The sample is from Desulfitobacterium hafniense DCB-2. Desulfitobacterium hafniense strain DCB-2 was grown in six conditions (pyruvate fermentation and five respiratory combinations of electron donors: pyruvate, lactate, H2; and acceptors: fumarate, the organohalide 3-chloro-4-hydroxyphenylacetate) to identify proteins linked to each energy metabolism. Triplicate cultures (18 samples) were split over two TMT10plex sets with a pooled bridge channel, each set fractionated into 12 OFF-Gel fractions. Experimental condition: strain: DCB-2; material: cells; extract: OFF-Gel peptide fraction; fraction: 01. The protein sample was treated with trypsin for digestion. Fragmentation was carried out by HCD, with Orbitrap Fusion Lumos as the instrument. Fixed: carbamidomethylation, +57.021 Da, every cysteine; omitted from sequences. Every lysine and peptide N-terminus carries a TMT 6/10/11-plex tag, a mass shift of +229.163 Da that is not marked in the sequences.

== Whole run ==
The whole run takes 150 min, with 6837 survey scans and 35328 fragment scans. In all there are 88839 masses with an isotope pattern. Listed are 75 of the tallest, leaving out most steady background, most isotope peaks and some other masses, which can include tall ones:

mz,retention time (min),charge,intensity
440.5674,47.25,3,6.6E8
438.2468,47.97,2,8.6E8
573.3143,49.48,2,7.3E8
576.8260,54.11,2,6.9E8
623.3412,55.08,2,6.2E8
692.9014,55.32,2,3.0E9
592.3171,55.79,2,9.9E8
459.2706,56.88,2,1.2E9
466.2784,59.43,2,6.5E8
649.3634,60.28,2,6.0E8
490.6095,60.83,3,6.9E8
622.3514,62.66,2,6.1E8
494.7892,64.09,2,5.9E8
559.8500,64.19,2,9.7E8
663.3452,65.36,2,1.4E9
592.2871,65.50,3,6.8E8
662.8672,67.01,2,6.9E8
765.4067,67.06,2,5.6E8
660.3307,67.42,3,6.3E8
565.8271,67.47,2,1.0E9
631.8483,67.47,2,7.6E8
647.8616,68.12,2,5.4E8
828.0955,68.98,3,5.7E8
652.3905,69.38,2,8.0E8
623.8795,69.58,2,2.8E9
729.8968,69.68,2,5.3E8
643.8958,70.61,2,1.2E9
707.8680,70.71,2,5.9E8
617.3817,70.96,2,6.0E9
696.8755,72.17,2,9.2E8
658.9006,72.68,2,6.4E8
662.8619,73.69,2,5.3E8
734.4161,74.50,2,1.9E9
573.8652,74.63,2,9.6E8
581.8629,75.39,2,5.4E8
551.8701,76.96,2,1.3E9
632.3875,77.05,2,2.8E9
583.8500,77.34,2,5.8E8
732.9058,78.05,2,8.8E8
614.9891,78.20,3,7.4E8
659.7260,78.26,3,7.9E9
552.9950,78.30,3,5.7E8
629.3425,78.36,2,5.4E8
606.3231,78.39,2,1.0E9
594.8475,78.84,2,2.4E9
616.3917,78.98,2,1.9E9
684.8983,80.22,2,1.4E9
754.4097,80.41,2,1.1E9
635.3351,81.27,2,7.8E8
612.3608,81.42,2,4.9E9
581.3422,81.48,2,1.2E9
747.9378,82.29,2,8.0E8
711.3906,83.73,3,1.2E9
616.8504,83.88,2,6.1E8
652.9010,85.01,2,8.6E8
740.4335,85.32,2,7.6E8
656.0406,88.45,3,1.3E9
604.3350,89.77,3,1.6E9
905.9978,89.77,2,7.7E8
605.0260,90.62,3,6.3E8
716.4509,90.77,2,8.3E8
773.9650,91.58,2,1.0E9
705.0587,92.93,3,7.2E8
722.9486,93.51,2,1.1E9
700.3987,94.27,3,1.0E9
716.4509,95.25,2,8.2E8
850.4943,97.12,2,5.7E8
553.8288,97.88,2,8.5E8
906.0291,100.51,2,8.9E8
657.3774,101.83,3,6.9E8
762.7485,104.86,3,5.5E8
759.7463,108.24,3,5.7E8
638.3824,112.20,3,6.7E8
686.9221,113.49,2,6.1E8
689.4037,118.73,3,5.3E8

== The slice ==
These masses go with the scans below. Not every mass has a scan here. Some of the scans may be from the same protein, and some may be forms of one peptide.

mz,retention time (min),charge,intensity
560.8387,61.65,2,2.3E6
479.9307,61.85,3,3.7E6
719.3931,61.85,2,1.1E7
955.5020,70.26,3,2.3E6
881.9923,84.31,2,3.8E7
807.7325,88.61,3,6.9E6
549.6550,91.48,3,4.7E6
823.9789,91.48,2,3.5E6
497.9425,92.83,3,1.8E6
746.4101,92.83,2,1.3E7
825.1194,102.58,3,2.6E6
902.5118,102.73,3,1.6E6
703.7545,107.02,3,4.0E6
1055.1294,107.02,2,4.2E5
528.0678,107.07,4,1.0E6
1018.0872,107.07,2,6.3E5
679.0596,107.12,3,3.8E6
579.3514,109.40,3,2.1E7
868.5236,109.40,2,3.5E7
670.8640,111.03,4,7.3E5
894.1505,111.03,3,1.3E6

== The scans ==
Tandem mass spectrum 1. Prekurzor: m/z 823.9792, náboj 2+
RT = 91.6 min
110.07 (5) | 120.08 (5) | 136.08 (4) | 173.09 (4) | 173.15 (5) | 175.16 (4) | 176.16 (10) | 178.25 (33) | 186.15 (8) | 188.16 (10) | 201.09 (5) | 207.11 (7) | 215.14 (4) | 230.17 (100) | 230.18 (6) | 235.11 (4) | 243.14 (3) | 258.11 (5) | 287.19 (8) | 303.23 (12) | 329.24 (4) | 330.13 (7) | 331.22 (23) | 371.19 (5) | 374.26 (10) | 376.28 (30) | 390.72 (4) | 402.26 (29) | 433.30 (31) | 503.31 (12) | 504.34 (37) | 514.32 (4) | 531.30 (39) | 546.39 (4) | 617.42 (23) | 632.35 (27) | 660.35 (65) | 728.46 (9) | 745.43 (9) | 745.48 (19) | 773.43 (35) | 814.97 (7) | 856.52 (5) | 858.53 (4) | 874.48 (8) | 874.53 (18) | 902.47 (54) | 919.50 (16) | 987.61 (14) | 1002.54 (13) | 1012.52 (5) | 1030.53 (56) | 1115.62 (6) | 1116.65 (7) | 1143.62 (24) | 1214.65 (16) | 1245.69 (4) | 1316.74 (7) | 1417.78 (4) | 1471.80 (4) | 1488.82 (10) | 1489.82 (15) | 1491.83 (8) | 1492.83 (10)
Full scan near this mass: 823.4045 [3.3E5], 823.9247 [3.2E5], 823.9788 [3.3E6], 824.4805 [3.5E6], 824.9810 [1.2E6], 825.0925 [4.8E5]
Assignments: 173.09 = internal-AE-CO, 201.09 = internal-AE, 215.14 = internal-EL-CO, 230.17 = whole tag, 243.14 = internal-EL, 258.11 = internal-EQ, 303.23 = a1, 330.13 = internal-AEE, 331.22 = b1, 371.19 = internal-LEQ, 374.26 = a2, 376.28 = y1, 402.26 = b2, 433.30 = y2, 503.31 = a3, 504.34 = y3, 531.30 = b3, 617.42 = y4, 632.35 = a4, 660.35 = b4, 728.46 = y5-NH3, 745.43 = a5, 745.48 = y5, 773.43 = b5, 814.97 = precursor-H2O 2+, 856.52 = y6-H2O, 874.48 = a6, 874.53 = y6, 902.47 = b6, 987.61 = y7, 1002.54 = a7, 1012.52 = b7-H2O, 1030.53 = b7, 1115.62 = a8, 1116.65 = y8, 1143.62 = b8, 1214.65 = b9, 1245.69 = y9, 1316.74 = y10
Possible peptides:
* TAEELEQLAGK, probability 0.99
Protein: Methyl-accepting chemotaxis sensory transducer with Cache sensor (Dhaf_1328, B8G266)

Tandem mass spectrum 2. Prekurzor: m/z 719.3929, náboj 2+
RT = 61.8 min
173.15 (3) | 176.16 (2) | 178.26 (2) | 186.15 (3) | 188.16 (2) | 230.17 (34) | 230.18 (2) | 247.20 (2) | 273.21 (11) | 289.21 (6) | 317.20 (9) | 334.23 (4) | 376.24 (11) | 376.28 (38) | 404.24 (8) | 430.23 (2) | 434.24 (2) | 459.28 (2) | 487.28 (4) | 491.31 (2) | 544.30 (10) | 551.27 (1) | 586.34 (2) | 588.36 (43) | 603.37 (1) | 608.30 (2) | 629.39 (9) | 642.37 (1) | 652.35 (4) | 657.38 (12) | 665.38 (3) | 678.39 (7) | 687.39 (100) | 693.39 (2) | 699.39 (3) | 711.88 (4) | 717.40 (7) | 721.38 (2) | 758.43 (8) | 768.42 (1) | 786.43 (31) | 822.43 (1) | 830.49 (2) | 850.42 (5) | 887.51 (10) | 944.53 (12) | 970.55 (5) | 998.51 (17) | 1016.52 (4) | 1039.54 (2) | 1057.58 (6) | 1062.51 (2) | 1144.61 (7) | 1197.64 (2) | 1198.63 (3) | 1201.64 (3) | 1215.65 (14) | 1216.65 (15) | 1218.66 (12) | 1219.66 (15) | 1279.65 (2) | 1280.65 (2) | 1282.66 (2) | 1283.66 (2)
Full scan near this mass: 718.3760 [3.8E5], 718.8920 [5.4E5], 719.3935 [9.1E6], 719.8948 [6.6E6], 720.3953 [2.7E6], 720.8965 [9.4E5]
Assignments: 230.17 = whole tag, 289.21 = a1, 317.20 = b1, 376.24 = a2, 376.28 = y1, 404.24 = b2, 487.28 = b3-CH4SO, 491.31 = y2, 544.30 = b4-CH4SO, 551.27 = b3, 588.36 = y3, 608.30 = b4, 657.38 = b5-CH4SO, 687.39 = precursor-CH4SO 2+, 693.39 = a5, 699.39 = y4-H2O, 717.40 = y4, 721.38 = b5, 786.43 = b6-CH4SO, 822.43 = a6, 830.49 = y5, 850.42 = b6, 887.51 = y6, 970.55 = y7-CH4SO, 998.51 = b8-CH4SO, 1057.58 = y8-CH4SO, 1062.51 = b8
Possible peptides:
* SSM(ox)GLEPDK, probability 0.99
Protein: 4Fe-4S ferredoxin iron-sulfur binding domain protein (Dhaf_3746, B8FRK2)

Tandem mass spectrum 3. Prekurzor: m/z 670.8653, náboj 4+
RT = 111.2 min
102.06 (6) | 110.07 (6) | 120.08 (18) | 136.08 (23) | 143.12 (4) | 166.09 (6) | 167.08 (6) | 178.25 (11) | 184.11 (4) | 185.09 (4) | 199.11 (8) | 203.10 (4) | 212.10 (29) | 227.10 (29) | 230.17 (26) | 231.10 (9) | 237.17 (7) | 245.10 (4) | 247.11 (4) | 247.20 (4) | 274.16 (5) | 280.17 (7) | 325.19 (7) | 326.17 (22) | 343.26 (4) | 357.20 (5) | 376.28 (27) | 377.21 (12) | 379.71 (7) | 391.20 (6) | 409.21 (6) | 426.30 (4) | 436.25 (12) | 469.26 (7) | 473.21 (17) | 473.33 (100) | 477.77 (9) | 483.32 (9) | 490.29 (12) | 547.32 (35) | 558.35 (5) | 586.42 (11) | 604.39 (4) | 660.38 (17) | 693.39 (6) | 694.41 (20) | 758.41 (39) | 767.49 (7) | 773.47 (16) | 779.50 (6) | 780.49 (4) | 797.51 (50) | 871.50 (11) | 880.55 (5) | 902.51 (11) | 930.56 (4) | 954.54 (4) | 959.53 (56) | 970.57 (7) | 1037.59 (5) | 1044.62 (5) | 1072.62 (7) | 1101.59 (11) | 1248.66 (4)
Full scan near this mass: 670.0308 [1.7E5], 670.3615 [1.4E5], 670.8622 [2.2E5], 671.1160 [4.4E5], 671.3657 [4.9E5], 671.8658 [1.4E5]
Assignments: 102.06 = E immonium, 120.08 = F immonium, 136.08 = Y immonium, 184.11 = internal-PN-CO, 199.11 = internal-PE-CO, 203.10 = internal-TE-CO, 212.10 = internal-PN, 227.10 = internal-PE, 230.17 = whole tag, 231.10 = internal-TE, 237.17 = y2 2+, 245.10 = internal-M(ox)P, 247.11 = internal-VM(ox), 325.19 = internal-PNI, 326.17 = internal-PEV, 376.28 = y1, 377.21 = b1, 426.30 = b2-CH4SO, 473.21 = internal-PEVM(ox), 473.33 = y2, 483.32 = b3-CH4SO, 490.29 = b2, 547.32 = b3, 586.42 = y3, 694.41 = b5-CH4SO, 758.41 = b5, 780.49 = y5-NH3, 797.51 = y5, 871.50 = b6, 880.55 = y6-CH4SO, 954.54 = b7-H2O, 1037.59 = b8-CH4SO, 1101.59 = b8, 1248.66 = b9
Possible peptides:
* M(ox)LGPNITEFYPEVM(ox)PNLPK, probability 0.99
Protein: 4Fe-4S ferredoxin iron-sulfur binding domain protein (Dhaf_3746, B8FRK2)

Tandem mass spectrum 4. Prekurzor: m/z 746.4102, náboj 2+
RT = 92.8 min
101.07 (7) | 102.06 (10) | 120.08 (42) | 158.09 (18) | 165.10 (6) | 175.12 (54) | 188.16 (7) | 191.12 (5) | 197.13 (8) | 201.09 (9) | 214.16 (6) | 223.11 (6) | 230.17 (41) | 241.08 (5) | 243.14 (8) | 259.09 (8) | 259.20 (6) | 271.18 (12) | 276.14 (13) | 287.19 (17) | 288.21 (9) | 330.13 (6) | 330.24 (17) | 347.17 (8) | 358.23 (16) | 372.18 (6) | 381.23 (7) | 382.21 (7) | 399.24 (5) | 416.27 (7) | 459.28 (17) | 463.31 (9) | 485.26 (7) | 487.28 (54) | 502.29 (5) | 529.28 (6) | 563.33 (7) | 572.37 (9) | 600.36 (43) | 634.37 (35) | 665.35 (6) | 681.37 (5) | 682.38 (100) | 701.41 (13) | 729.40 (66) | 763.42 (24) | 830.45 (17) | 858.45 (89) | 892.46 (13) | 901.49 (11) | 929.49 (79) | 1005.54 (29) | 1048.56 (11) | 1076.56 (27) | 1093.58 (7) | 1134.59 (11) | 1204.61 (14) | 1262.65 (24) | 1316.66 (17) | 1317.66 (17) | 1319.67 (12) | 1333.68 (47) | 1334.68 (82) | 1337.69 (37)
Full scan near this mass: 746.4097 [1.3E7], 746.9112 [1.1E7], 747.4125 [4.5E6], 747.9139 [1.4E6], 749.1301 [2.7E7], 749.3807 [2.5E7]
Assignments: 101.07 = Q immonium, 102.06 = E immonium, 120.08 = F immonium, 158.09 = y1-NH3, 175.12 = y1, 201.09 = internal-AE, 230.17 = whole tag, 241.08 = internal-EE-H2O, 243.14 = internal-EL, 259.09 = internal-EE, 259.20 = a1, 271.18 = y2-NH3, 276.14 = internal-FQ, 287.19 = b1, 288.21 = y2, 330.13 = internal-EEA, 330.24 = a2, 347.17 = internal-AFQ, 358.23 = b2, 372.18 = internal-ELE, 382.21 = y6 2+, 399.24 = y3-NH3, 416.27 = y3, 459.28 = a3, 487.28 = b3, 563.33 = y4, 572.37 = a4, 600.36 = b4, 634.37 = y5, 701.41 = a5, 729.40 = b5, 763.42 = y6, 830.45 = a6, 858.45 = b6, 892.46 = y7, 901.49 = a7, 929.49 = b7, 1005.54 = y8, 1048.56 = a8, 1076.56 = b8, 1134.59 = y9, 1204.61 = b9
Possible peptides:
* GAELEEAFQIR, probability 0.99
Protein: GCN5-related N-acetyltransferase (Dhaf_3245, B8G1L1)

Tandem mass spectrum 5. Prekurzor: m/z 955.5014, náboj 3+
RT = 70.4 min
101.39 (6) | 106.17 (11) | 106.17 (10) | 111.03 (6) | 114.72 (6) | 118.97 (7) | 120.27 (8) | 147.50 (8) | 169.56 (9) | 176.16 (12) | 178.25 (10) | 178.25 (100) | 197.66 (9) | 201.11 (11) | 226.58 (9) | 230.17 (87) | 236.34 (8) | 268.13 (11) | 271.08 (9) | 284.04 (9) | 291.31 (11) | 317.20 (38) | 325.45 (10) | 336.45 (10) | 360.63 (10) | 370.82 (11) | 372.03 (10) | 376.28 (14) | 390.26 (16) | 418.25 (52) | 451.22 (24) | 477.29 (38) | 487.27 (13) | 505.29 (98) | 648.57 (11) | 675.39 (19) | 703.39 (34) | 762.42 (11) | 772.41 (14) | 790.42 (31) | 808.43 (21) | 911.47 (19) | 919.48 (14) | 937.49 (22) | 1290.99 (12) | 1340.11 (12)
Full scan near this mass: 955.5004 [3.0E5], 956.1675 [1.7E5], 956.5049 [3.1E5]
Assignments: nothing assigned
Possible peptides: unidentified

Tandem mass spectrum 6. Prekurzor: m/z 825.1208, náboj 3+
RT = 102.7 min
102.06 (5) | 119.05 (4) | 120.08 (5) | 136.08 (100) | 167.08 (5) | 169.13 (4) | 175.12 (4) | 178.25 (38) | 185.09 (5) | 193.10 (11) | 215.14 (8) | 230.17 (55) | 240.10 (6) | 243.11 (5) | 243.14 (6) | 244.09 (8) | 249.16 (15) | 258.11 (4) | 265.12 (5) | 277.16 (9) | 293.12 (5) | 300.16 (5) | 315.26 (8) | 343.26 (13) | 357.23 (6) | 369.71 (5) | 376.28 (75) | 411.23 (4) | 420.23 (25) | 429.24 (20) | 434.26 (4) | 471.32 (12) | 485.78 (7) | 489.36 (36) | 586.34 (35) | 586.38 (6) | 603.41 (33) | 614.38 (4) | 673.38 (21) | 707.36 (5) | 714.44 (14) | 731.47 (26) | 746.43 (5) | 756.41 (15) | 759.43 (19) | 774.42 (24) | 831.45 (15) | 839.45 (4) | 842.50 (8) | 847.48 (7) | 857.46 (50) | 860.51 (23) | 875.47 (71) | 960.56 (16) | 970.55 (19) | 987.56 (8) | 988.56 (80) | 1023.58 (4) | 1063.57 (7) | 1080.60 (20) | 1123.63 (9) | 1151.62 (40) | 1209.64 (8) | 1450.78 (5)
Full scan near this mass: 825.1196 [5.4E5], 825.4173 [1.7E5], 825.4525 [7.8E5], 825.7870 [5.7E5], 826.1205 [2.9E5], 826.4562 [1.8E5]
Assignments: 102.06 = E immonium, 136.08 = Y immonium, 215.14 = internal-TL, 230.17 = whole tag, 240.10 = internal-EQ-H2O, 243.11 = internal-QN, 243.14 = internal-LE, 244.09 = internal-QD, 249.16 = internal-LY-CO, 258.11 = internal-EQ, 265.12 = internal-YE-CO, 277.16 = internal-LY, 293.12 = internal-YE, 300.16 = internal-LEG, 315.26 = a1, 343.26 = b1, 376.28 = y1, 471.32 = b2, 489.36 = y2, 586.34 = b3, 586.38 = y3-NH3, 603.41 = y3, 673.38 = b4, 714.44 = y4-NH3, 731.47 = y4, 746.43 = a5, 756.41 = b5-H2O, 774.42 = b5, 842.50 = y5-H2O, 847.48 = a6, 857.46 = b6-H2O, 860.51 = y5, 875.47 = b6, 960.56 = a7, 970.55 = b7-H2O, 988.56 = b7, 1023.58 = y6, 1063.57 = y7-NH3, 1080.60 = y7, 1123.63 = a8, 1151.62 = b8, 1209.64 = y8, 1450.78 = b11
Possible peptides:
* IQDSTTLYLEGYEQNLK, probability 0.99
Protein: Methyl-accepting chemotaxis sensory transducer with Cache sensor (Dhaf_1328, B8G266)

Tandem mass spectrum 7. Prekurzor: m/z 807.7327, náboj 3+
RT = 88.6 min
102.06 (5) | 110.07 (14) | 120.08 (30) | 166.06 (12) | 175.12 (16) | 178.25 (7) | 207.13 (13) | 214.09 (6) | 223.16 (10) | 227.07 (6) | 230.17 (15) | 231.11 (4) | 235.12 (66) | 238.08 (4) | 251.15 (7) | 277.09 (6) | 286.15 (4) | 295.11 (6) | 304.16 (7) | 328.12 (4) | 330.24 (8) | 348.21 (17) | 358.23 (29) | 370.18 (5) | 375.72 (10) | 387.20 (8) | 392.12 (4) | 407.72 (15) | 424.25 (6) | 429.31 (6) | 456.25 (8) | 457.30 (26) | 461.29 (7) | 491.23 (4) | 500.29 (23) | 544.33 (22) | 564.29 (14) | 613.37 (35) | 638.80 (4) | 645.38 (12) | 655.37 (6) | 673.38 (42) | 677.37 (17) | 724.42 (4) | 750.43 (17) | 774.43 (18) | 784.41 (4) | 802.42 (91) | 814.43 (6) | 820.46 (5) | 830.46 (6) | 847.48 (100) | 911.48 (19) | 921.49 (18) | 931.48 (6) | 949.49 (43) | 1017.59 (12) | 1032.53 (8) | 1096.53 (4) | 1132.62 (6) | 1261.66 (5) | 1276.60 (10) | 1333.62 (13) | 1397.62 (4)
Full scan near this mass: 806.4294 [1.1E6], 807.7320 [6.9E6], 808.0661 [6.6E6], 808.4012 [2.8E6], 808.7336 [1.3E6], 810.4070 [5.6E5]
Assignments: 102.06 = E immonium, 110.07 = H immonium, 120.08 = F immonium, 175.12 = y1, 207.13 = internal-PH-CO, 223.16 = internal-HI-CO, 230.17 = whole tag, 235.12 = internal-PH, 251.15 = internal-HI, 277.09 = internal-M(ox)E, 286.15 = y2-H2O, 304.16 = y2, 330.24 = a1, 348.21 = internal-IPH, 358.23 = b1, 375.72 = y6-CH4SO 2+, 387.20 = y3-CH4SO, 392.12 = internal-M(ox)ED, 407.72 = y6 2+, 424.25 = y7-CH4SO 2+, 429.31 = a2, 456.25 = y7 2+, 457.30 = b2, 461.29 = internal-IPHI, 500.29 = y4-CH4SO, 544.33 = b3, 564.29 = y4, 613.37 = y5-CH4SO, 645.38 = a4, 655.37 = b4-H2O, 673.38 = b4, 677.37 = y5, 750.43 = y6-CH4SO, 774.43 = a5, 784.41 = b5-H2O, 802.42 = b5, 814.43 = y6, 847.48 = y7-CH4SO, 911.48 = y7, 921.49 = a6, 931.48 = b6-H2O, 949.49 = b6, 1017.59 = y9-CH4SO, 1032.53 = b7-CH4SO, 1096.53 = b7, 1132.62 = y10-CH4SO, 1261.66 = y11-CH4SO, 1276.60 = b9-CH4SO, 1333.62 = b10-CH4SO, 1397.62 = b10
Possible peptides:
* QVSEEFM(ox)EDGIPHIIM(ox)ER, probability 0.99
Protein: GCN5-related N-acetyltransferase (Dhaf_3245, B8G1L1)

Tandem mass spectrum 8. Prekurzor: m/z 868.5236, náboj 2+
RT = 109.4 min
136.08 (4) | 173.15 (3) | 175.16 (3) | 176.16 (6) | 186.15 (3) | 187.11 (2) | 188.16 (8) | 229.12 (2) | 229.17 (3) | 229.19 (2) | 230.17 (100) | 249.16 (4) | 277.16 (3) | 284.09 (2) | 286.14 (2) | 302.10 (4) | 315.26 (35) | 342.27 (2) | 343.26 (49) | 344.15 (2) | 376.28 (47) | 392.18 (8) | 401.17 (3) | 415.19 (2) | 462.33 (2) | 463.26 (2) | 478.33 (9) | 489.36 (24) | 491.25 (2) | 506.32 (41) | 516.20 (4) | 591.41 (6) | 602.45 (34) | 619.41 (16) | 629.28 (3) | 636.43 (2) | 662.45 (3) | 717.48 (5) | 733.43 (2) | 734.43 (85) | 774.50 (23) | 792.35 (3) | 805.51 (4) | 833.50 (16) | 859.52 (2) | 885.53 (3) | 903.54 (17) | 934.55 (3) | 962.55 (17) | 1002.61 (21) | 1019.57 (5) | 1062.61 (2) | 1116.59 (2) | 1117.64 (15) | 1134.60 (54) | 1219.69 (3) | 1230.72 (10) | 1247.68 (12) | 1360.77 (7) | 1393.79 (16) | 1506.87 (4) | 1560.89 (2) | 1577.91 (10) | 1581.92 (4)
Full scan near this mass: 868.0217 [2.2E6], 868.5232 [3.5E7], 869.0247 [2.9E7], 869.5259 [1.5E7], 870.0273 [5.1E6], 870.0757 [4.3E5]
Assignments: 136.08 = Y immonium, 229.12 = internal-LD, 230.17 = whole tag, 249.16 = internal-YL-CO, 277.16 = internal-YL, 284.09 = internal-EGD-H2O, 286.14 = internal-VEG, 302.10 = internal-EGD, 315.26 = a1, 343.26 = b1, 344.15 = internal-DVE, 376.28 = y1, 392.18 = internal-YLD, 401.17 = internal-DVEG, 415.19 = internal-EGDI, 478.33 = a2, 489.36 = y2, 491.25 = internal-YLDV, 506.32 = b2, 591.41 = a3, 602.45 = y3, 619.41 = b3, 717.48 = y4, 734.43 = b4, 774.50 = y5, 805.51 = a5, 833.50 = b5, 859.52 = precursor-H2O 2+, 885.53 = y6-H2O, 903.54 = y6, 934.55 = a6, 962.55 = b6, 1002.61 = y7, 1019.57 = b7, 1116.59 = b8-H2O, 1117.64 = y8, 1134.60 = b8, 1219.69 = a9, 1230.72 = y9, 1247.68 = b9, 1360.77 = b10, 1393.79 = y10
Possible peptides:
* IYLDVEGDIIK, probability 0.99
Protein: FeS cluster assembly scaffold protein NifU (Dhaf_3580, B8FQR0)

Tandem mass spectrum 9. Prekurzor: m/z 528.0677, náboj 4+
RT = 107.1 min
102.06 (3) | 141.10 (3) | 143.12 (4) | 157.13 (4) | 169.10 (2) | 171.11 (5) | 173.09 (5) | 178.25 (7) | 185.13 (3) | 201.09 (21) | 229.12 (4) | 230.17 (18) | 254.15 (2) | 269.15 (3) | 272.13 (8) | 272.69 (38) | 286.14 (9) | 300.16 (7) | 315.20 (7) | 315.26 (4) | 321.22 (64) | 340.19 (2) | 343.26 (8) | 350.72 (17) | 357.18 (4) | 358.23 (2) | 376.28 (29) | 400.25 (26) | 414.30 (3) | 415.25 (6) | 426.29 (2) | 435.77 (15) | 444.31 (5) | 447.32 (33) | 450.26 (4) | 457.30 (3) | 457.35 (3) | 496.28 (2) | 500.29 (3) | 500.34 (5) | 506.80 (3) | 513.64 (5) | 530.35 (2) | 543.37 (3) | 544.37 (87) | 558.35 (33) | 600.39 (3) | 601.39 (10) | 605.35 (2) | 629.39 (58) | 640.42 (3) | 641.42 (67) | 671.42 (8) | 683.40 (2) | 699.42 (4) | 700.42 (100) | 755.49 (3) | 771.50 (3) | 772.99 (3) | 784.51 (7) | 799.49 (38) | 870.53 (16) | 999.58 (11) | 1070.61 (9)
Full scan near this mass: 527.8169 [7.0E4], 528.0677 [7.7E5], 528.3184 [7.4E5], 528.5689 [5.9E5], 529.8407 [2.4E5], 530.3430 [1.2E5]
Assignments: 102.06 = E immonium, 141.10 = internal-PA-CO, 143.12 = internal-AV-CO, 157.13 = internal-AL-CO, 169.10 = internal-PA, 171.11 = internal-AV, 173.09 = internal-AE-CO, 185.13 = internal-AL, 201.09 = internal-AE, 229.12 = internal-LD, 230.17 = whole tag, 272.13 = internal-AEA, 272.69 = y3 2+, 286.14 = internal-LDG, 300.16 = internal-VAE, 315.26 = a1, 321.22 = y4 2+, 343.26 = b1, 357.18 = internal-ALDG, 376.28 = y1, 426.29 = b2-H2O, 444.31 = b2, 447.32 = y2, 530.35 = a3, 544.37 = y3, 558.35 = b3, 601.39 = a4, 629.39 = b4, 641.42 = y4, 683.40 = b5-NH3, 700.42 = b5, 771.50 = a6, 799.49 = b6, 870.53 = b7, 999.58 = b8, 1070.61 = b9
Possible peptides:
* ITNAAVAEALDGLPPAK, probability 0.99
Protein: FeS cluster assembly scaffold protein NifU (Dhaf_3580, B8FQR0)

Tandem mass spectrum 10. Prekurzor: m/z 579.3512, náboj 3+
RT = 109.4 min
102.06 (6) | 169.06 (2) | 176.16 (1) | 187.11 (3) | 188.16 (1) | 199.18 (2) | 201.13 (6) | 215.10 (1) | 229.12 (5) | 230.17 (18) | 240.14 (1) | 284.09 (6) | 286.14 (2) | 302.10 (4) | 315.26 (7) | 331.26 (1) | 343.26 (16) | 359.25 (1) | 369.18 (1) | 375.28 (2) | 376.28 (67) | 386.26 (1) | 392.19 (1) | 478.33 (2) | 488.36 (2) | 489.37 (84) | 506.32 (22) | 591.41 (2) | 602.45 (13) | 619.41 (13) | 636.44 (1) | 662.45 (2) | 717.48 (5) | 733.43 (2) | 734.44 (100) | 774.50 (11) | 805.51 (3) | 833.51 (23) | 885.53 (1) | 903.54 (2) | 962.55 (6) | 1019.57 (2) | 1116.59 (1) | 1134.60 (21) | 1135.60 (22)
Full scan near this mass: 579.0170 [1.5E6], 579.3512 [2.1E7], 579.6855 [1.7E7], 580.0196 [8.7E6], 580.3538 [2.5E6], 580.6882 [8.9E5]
The same neutral mass as scan 8, at another charge and at about the same time. The peaks in common include that scan's b7, b8, y1, y2, y3, y4, y5 and y6.
Assignments: 102.06 = E immonium, 187.11 = internal-DV-CO, 201.13 = internal-LD-CO, 215.10 = internal-DV, 229.12 = internal-LD, 230.17 = whole tag, 284.09 = internal-EGD-H2O, 286.14 = internal-VEG, 302.10 = internal-EGD, 315.26 = a1, 343.26 = b1, 359.25 = y1-NH3, 376.28 = y1, 392.19 = internal-YLD, 478.33 = a2, 489.37 = y2, 506.32 = b2, 591.41 = a3, 602.45 = y3, 619.41 = b3, 717.48 = y4, 734.44 = b4, 774.50 = y5, 805.51 = a5, 833.51 = b5, 885.53 = y6-H2O, 903.54 = y6, 962.55 = b6, 1019.57 = b7, 1116.59 = b8-H2O, 1134.60 = b8, 1135.60 = b8 M+1
Possible peptides:
* IYLDVEGDIIK, probability 0.99
Protein: FeS cluster assembly scaffold protein NifU (Dhaf_3580, B8FQR0)

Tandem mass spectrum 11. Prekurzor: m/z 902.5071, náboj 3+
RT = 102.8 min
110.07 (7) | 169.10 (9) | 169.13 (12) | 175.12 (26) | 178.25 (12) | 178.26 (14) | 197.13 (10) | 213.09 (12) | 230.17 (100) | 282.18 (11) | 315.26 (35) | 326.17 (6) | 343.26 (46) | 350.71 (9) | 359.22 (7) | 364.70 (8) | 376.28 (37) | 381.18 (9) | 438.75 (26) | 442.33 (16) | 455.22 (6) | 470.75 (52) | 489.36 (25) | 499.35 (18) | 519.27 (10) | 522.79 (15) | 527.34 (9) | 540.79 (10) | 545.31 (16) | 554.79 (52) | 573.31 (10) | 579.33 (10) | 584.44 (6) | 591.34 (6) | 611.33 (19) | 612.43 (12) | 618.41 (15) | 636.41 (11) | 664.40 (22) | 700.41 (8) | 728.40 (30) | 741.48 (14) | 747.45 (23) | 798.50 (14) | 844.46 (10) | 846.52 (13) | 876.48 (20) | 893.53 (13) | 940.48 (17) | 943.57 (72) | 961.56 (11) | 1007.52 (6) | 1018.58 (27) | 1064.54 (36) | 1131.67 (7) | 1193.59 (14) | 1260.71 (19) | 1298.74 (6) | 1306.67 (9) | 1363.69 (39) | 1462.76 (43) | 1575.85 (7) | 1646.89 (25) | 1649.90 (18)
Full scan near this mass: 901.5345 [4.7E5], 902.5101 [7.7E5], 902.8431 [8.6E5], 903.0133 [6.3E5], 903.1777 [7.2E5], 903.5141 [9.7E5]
Assignments: 110.07 = H immonium, 230.17 = whole tag, 282.18 = internal-PAL, 315.26 = a1, 326.17 = internal-PVE, 343.26 = b1, 364.70 = b4 2+, 376.28 = y1, 381.18 = internal-PDPA, 455.22 = internal-PVEE, 470.75 = b6 2+, 489.36 = y2, 519.27 = b7 2+, 527.34 = b3-CH4SO, 554.79 = b8 2+, 591.34 = b3, 611.33 = b9 2+, 618.41 = y3, 664.40 = b4-CH4SO, 700.41 = a4, 728.40 = b4, 747.45 = y4, 846.52 = y5, 876.48 = b6-CH4SO, 940.48 = b6, 943.57 = y6
Possible peptides:
* IM(ox)THPDPALIGEEIPVEELK, probability 0.99
Protein: Methyl-accepting chemotaxis sensory transducer with Cache sensor (Dhaf_1328, B8G266)
Probably co-isolated: IVGLEGYGLEIQER/2 at m/z 903.01, with 175.12 = y1, 442.33 = b2, 499.35 = b3, 545.31 = y4, 612.43 = b4, 741.48 = b5, 798.50 = b6, 844.46 = y7, 961.56 = b7, 1007.52 = y8, 1018.58 = b8, 1064.54 = y9, 1131.67 = b9, 1193.59 = y10, 1260.71 = b10, 1306.67 = y11, 1363.69 = y12, 1462.76 = y13

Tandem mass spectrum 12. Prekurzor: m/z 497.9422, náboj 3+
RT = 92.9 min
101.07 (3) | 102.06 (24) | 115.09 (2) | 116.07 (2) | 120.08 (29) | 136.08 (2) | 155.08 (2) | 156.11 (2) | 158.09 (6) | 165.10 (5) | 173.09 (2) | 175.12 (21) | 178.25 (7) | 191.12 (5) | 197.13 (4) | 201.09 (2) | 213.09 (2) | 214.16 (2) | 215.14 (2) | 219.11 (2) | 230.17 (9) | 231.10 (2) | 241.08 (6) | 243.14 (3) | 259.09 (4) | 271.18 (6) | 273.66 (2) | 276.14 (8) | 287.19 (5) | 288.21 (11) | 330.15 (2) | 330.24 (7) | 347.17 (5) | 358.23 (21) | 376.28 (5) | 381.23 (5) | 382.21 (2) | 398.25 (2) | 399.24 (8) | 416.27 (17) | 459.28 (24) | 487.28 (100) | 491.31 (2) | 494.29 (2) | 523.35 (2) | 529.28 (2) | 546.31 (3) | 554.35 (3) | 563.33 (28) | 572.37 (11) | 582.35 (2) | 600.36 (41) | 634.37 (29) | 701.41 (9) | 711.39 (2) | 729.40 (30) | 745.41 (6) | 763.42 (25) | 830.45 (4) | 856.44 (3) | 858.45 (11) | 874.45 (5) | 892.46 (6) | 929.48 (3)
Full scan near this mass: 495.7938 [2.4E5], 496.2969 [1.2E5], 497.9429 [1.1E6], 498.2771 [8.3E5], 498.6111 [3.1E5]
Same neutral mass as scan 4, at another charge and at about the same time. The peaks in common include scan 4's y1, y2, y3, y4, y5, y6, y6 2+ and y7.
Assignments: 101.07 = Q immonium, 102.06 = E immonium, 120.08 = F immonium, 158.09 = y1-NH3, 173.09 = internal-AE-CO, 175.12 = y1, 191.12 = internal-AF-CO, 201.09 = internal-AE, 215.14 = internal-EL-CO, 219.11 = internal-AF, 230.17 = whole tag, 231.10 = internal-EE-CO, 241.08 = internal-EE-H2O, 243.14 = internal-EL, 259.09 = internal-EE, 271.18 = y2-NH3, 273.66 = y4-NH3 2+, 276.14 = internal-FQ, 287.19 = b1, 288.21 = y2, 330.24 = a2, 347.17 = internal-AFQ, 358.23 = b2, 382.21 = y6 2+, 398.25 = y3-H2O, 399.24 = y3-NH3, 416.27 = y3, 459.28 = a3, 487.28 = b3, 546.31 = y4-NH3, 563.33 = y4, 572.37 = a4, 582.35 = b4-H2O, 600.36 = b4, 634.37 = y5, 701.41 = a5, 711.39 = b5-H2O, 729.40 = b5, 745.41 = y6-H2O, 763.42 = y6, 830.45 = a6, 858.45 = b6, 874.45 = y7-H2O, 892.46 = y7, 929.48 = b7
Possible peptides:
* GAELEEAFQIR, probability 0.99
Protein: GCN5-related N-acetyltransferase (Dhaf_3245, B8G1L1)

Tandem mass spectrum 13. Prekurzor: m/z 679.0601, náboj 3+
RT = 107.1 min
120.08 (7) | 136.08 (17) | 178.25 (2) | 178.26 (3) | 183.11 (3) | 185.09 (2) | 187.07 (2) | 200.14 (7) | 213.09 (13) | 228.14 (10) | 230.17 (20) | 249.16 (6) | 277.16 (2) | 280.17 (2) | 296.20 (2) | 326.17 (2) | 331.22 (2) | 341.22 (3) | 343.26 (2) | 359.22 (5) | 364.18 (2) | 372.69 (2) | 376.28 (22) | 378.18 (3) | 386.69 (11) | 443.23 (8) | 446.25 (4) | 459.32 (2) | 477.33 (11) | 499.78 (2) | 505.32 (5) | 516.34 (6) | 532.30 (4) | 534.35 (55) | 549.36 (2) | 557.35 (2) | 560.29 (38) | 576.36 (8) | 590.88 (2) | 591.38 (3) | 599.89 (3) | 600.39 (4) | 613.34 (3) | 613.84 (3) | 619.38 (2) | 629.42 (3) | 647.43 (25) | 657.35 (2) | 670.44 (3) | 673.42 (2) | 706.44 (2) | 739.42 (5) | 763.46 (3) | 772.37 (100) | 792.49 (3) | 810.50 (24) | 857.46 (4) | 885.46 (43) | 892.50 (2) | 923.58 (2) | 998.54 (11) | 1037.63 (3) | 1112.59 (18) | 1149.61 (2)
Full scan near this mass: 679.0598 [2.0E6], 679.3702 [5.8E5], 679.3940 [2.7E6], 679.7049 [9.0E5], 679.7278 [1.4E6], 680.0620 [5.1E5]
Assignments: 136.08 = Y immonium, 185.09 = internal-PD-CO, 200.14 = internal-LN-CO, 213.09 = internal-PD, 228.14 = internal-LN, 230.17 = whole tag, 249.16 = internal-IY-CO, 277.16 = internal-IY, 326.17 = internal-PDI, 331.22 = a1, 341.22 = internal-ILN, 359.22 = b1, 376.28 = y1, 446.25 = b2, 459.32 = y2-H2O, 477.33 = y2, 516.34 = y3-H2O, 532.30 = a3, 534.35 = y3, 560.29 = b3, 629.42 = y4-H2O, 647.43 = y4, 657.35 = b4, 772.37 = b5, 792.49 = y5-H2O, 810.50 = y5, 857.46 = a6, 885.46 = b6, 923.58 = y6, 998.54 = b7, 1037.63 = y7, 1112.59 = b8
Possible peptides:
* ESNPDILNIYLGTK, probability 0.99
Protein: Methyl-accepting chemotaxis sensory transducer with Cache sensor (Dhaf_1328, B8G266)

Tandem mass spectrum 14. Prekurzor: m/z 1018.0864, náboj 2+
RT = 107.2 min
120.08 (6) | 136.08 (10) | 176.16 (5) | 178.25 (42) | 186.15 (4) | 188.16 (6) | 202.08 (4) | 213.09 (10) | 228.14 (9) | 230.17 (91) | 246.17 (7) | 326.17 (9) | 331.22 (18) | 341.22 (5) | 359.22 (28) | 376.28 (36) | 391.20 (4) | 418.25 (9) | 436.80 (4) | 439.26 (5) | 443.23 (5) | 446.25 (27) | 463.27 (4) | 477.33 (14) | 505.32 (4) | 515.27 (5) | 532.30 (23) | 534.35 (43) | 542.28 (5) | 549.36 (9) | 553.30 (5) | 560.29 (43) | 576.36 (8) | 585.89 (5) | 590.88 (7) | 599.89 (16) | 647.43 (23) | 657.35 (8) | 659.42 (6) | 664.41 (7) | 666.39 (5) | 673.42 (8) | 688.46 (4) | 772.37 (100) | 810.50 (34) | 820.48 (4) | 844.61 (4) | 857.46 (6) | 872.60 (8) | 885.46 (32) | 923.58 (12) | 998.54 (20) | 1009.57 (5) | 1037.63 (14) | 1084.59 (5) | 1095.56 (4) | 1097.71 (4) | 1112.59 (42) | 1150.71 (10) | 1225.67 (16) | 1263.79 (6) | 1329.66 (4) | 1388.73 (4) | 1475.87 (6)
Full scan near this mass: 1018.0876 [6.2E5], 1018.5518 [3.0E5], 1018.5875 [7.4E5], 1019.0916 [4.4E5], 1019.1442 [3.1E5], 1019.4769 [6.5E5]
The same neutral mass as scan 13, in a different charge state and at about the same time. Shared peaks include scan 13's b8, y1, y2, y3, y4, y5, y6 and y7.
Assignments: 136.08 = Y immonium, 202.08 = internal-SN, 213.09 = internal-PD, 228.14 = internal-LN, 230.17 = whole tag, 326.17 = internal-PDI, 331.22 = a1, 341.22 = internal-ILN, 359.22 = b1, 376.28 = y1, 391.20 = internal-NIY, 418.25 = a2, 439.26 = internal-PDIL, 446.25 = b2, 477.33 = y2, 532.30 = a3, 534.35 = y3, 542.28 = b3-H2O, 553.30 = internal-PDILN, 560.29 = b3, 647.43 = y4, 657.35 = b4, 666.39 = internal-PDILNI, 772.37 = b5, 810.50 = y5, 857.46 = a6, 885.46 = b6, 923.58 = y6, 998.54 = b7, 1009.57 = precursor-NH3 2+, 1037.63 = y7, 1084.59 = a8, 1095.56 = b8-NH3, 1112.59 = b8, 1150.71 = y8, 1225.67 = b9, 1263.79 = y9, 1388.73 = b10, 1475.87 = y11
Possible peptides:
* ESNPDILNIYLGTK, probability 0.99
Protein: Methyl-accepting chemotaxis sensory transducer with Cache sensor (Dhaf_1328, B8G266)

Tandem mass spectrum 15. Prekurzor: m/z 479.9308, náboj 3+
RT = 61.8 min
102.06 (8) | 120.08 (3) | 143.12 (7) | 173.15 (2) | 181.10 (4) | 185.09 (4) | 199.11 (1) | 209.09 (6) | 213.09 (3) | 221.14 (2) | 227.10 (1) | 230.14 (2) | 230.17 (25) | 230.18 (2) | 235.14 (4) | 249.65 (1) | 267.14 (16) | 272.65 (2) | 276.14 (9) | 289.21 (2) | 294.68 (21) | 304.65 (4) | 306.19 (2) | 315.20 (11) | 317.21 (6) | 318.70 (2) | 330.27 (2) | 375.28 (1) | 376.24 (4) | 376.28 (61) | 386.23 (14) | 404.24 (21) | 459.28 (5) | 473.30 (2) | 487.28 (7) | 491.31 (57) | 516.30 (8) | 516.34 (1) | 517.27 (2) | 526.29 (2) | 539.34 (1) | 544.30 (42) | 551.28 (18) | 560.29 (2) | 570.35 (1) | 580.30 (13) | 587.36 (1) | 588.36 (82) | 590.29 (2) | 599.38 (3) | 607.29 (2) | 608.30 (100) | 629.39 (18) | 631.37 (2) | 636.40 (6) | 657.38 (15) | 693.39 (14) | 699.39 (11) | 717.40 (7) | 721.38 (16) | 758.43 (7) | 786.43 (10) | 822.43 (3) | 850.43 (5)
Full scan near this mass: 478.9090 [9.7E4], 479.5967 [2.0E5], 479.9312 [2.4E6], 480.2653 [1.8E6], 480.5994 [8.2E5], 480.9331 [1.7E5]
Same neutral mass as scan 2, in a different charge state and at about the same time. Shared peaks include scan 2's b3, b4, b5, b6, y1, y2, y3 and y4.
Assignments: 102.06 = E immonium, 185.09 = internal-PD-CO, 199.11 = internal-EP-CO, 209.09 = internal-EP-H2O, 213.09 = internal-PD, 227.10 = internal-EP, 230.17 = whole tag, 289.21 = a1, 294.68 = y3 2+, 317.21 = b1, 376.24 = a2, 376.28 = y1, 386.23 = b2-H2O, 404.24 = b2, 473.30 = y2-H2O, 487.28 = b3-CH4SO, 491.31 = y2, 544.30 = b4-CH4SO, 551.28 = b3, 570.35 = y3-H2O, 580.30 = a4, 588.36 = y3, 590.29 = b4-H2O, 608.30 = b4, 657.38 = b5-CH4SO, 693.39 = a5, 699.39 = y4-H2O, 717.40 = y4, 721.38 = b5, 786.43 = b6-CH4SO, 822.43 = a6, 850.43 = b6
Possible peptides:
* SSM(ox)GLEPDK, probability 0.99
Protein: 4Fe-4S ferredoxin iron-sulfur binding domain protein (Dhaf_3746, B8FRK2)

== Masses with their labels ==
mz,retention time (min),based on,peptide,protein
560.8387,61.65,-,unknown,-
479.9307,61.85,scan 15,SSM(ox)GLEPDK,4Fe-4S ferredoxin iron-sulfur binding domain protein (B8FRK2)
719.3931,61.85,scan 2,SSM(ox)GLEPDK,4Fe-4S ferredoxin iron-sulfur binding domain protein (B8FRK2)
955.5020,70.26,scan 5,unknown,-
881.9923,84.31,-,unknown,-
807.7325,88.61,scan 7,QVSEEFM(ox)EDGIPHIIM(ox)ER,GCN5-related N-acetyltransferase (B8G1L1)
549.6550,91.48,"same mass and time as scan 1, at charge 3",TAEELEQLAGK,Methyl-accepting chemotaxis sensory transducer with Cache sensor (B8G266)
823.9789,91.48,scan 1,TAEELEQLAGK,Methyl-accepting chemotaxis sensory transducer with Cache sensor (B8G266)
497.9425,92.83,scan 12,GAELEEAFQIR,GCN5-related N-acetyltransferase (B8G1L1)
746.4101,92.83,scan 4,GAELEEAFQIR,GCN5-related N-acetyltransferase (B8G1L1)
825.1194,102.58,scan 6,IQDSTTLYLEGYEQNLK,Methyl-accepting chemotaxis sensory transducer with Cache sensor (B8G266)
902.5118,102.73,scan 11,IM(ox)THPDPALIGEEIPVEELK,Methyl-accepting chemotaxis sensory transducer with Cache sensor (B8G266)
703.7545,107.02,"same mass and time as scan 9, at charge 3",ITNAAVAEALDGLPPAK,FeS cluster assembly scaffold protein NifU (B8FQR0)
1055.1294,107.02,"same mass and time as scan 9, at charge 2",ITNAAVAEALDGLPPAK,FeS cluster assembly scaffold protein NifU (B8FQR0)
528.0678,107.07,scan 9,ITNAAVAEALDGLPPAK,FeS cluster assembly scaffold protein NifU (B8FQR0)
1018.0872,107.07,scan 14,ESNPDILNIYLGTK,Methyl-accepting chemotaxis sensory transducer with Cache sensor (B8G266)
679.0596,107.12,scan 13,ESNPDILNIYLGTK,Methyl-accepting chemotaxis sensory transducer with Cache sensor (B8G266)
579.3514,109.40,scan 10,IYLDVEGDIIK,FeS cluster assembly scaffold protein NifU (B8FQR0)
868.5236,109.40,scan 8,IYLDVEGDIIK,FeS cluster assembly scaffold protein NifU (B8FQR0)
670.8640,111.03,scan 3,M(ox)LGPNITEFYPEVM(ox)PNLPK,4Fe-4S ferredoxin iron-sulfur binding domain protein (B8FRK2)
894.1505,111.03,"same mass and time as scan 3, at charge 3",M(ox)LGPNITEFYPEVM(ox)PNLPK,4Fe-4S ferredoxin iron-sulfur binding domain protein (B8FRK2)

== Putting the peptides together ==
- Scans 1, 6, 11, 13 and 14: 4 peptides of Methyl-accepting chemotaxis sensory transducer with Cache sensor (Dhaf_1328, B8G266). These scans cover residues 51-67, 96-109, 209-228 and 638-648 of its 658 residues.
- Scans 2, 3 and 15: 2 peptides of 4Fe-4S ferredoxin iron-sulfur binding domain protein (Dhaf_3746, B8FRK2). These scans cover residues 17-35 and 39-47 of its 135 residues.
- Scans 4, 7 and 12: 2 peptides of GCN5-related N-acetyltransferase (Dhaf_3245, B8G1L1). These scans cover residues 8-18 and 123-140 of its 142 residues.
- Scans 8, 9 and 10: 2 peptides of FeS cluster assembly scaffold protein NifU (Dhaf_3580, B8FQR0). These scans cover residues 39-49 and 83-99 of its 124 residues.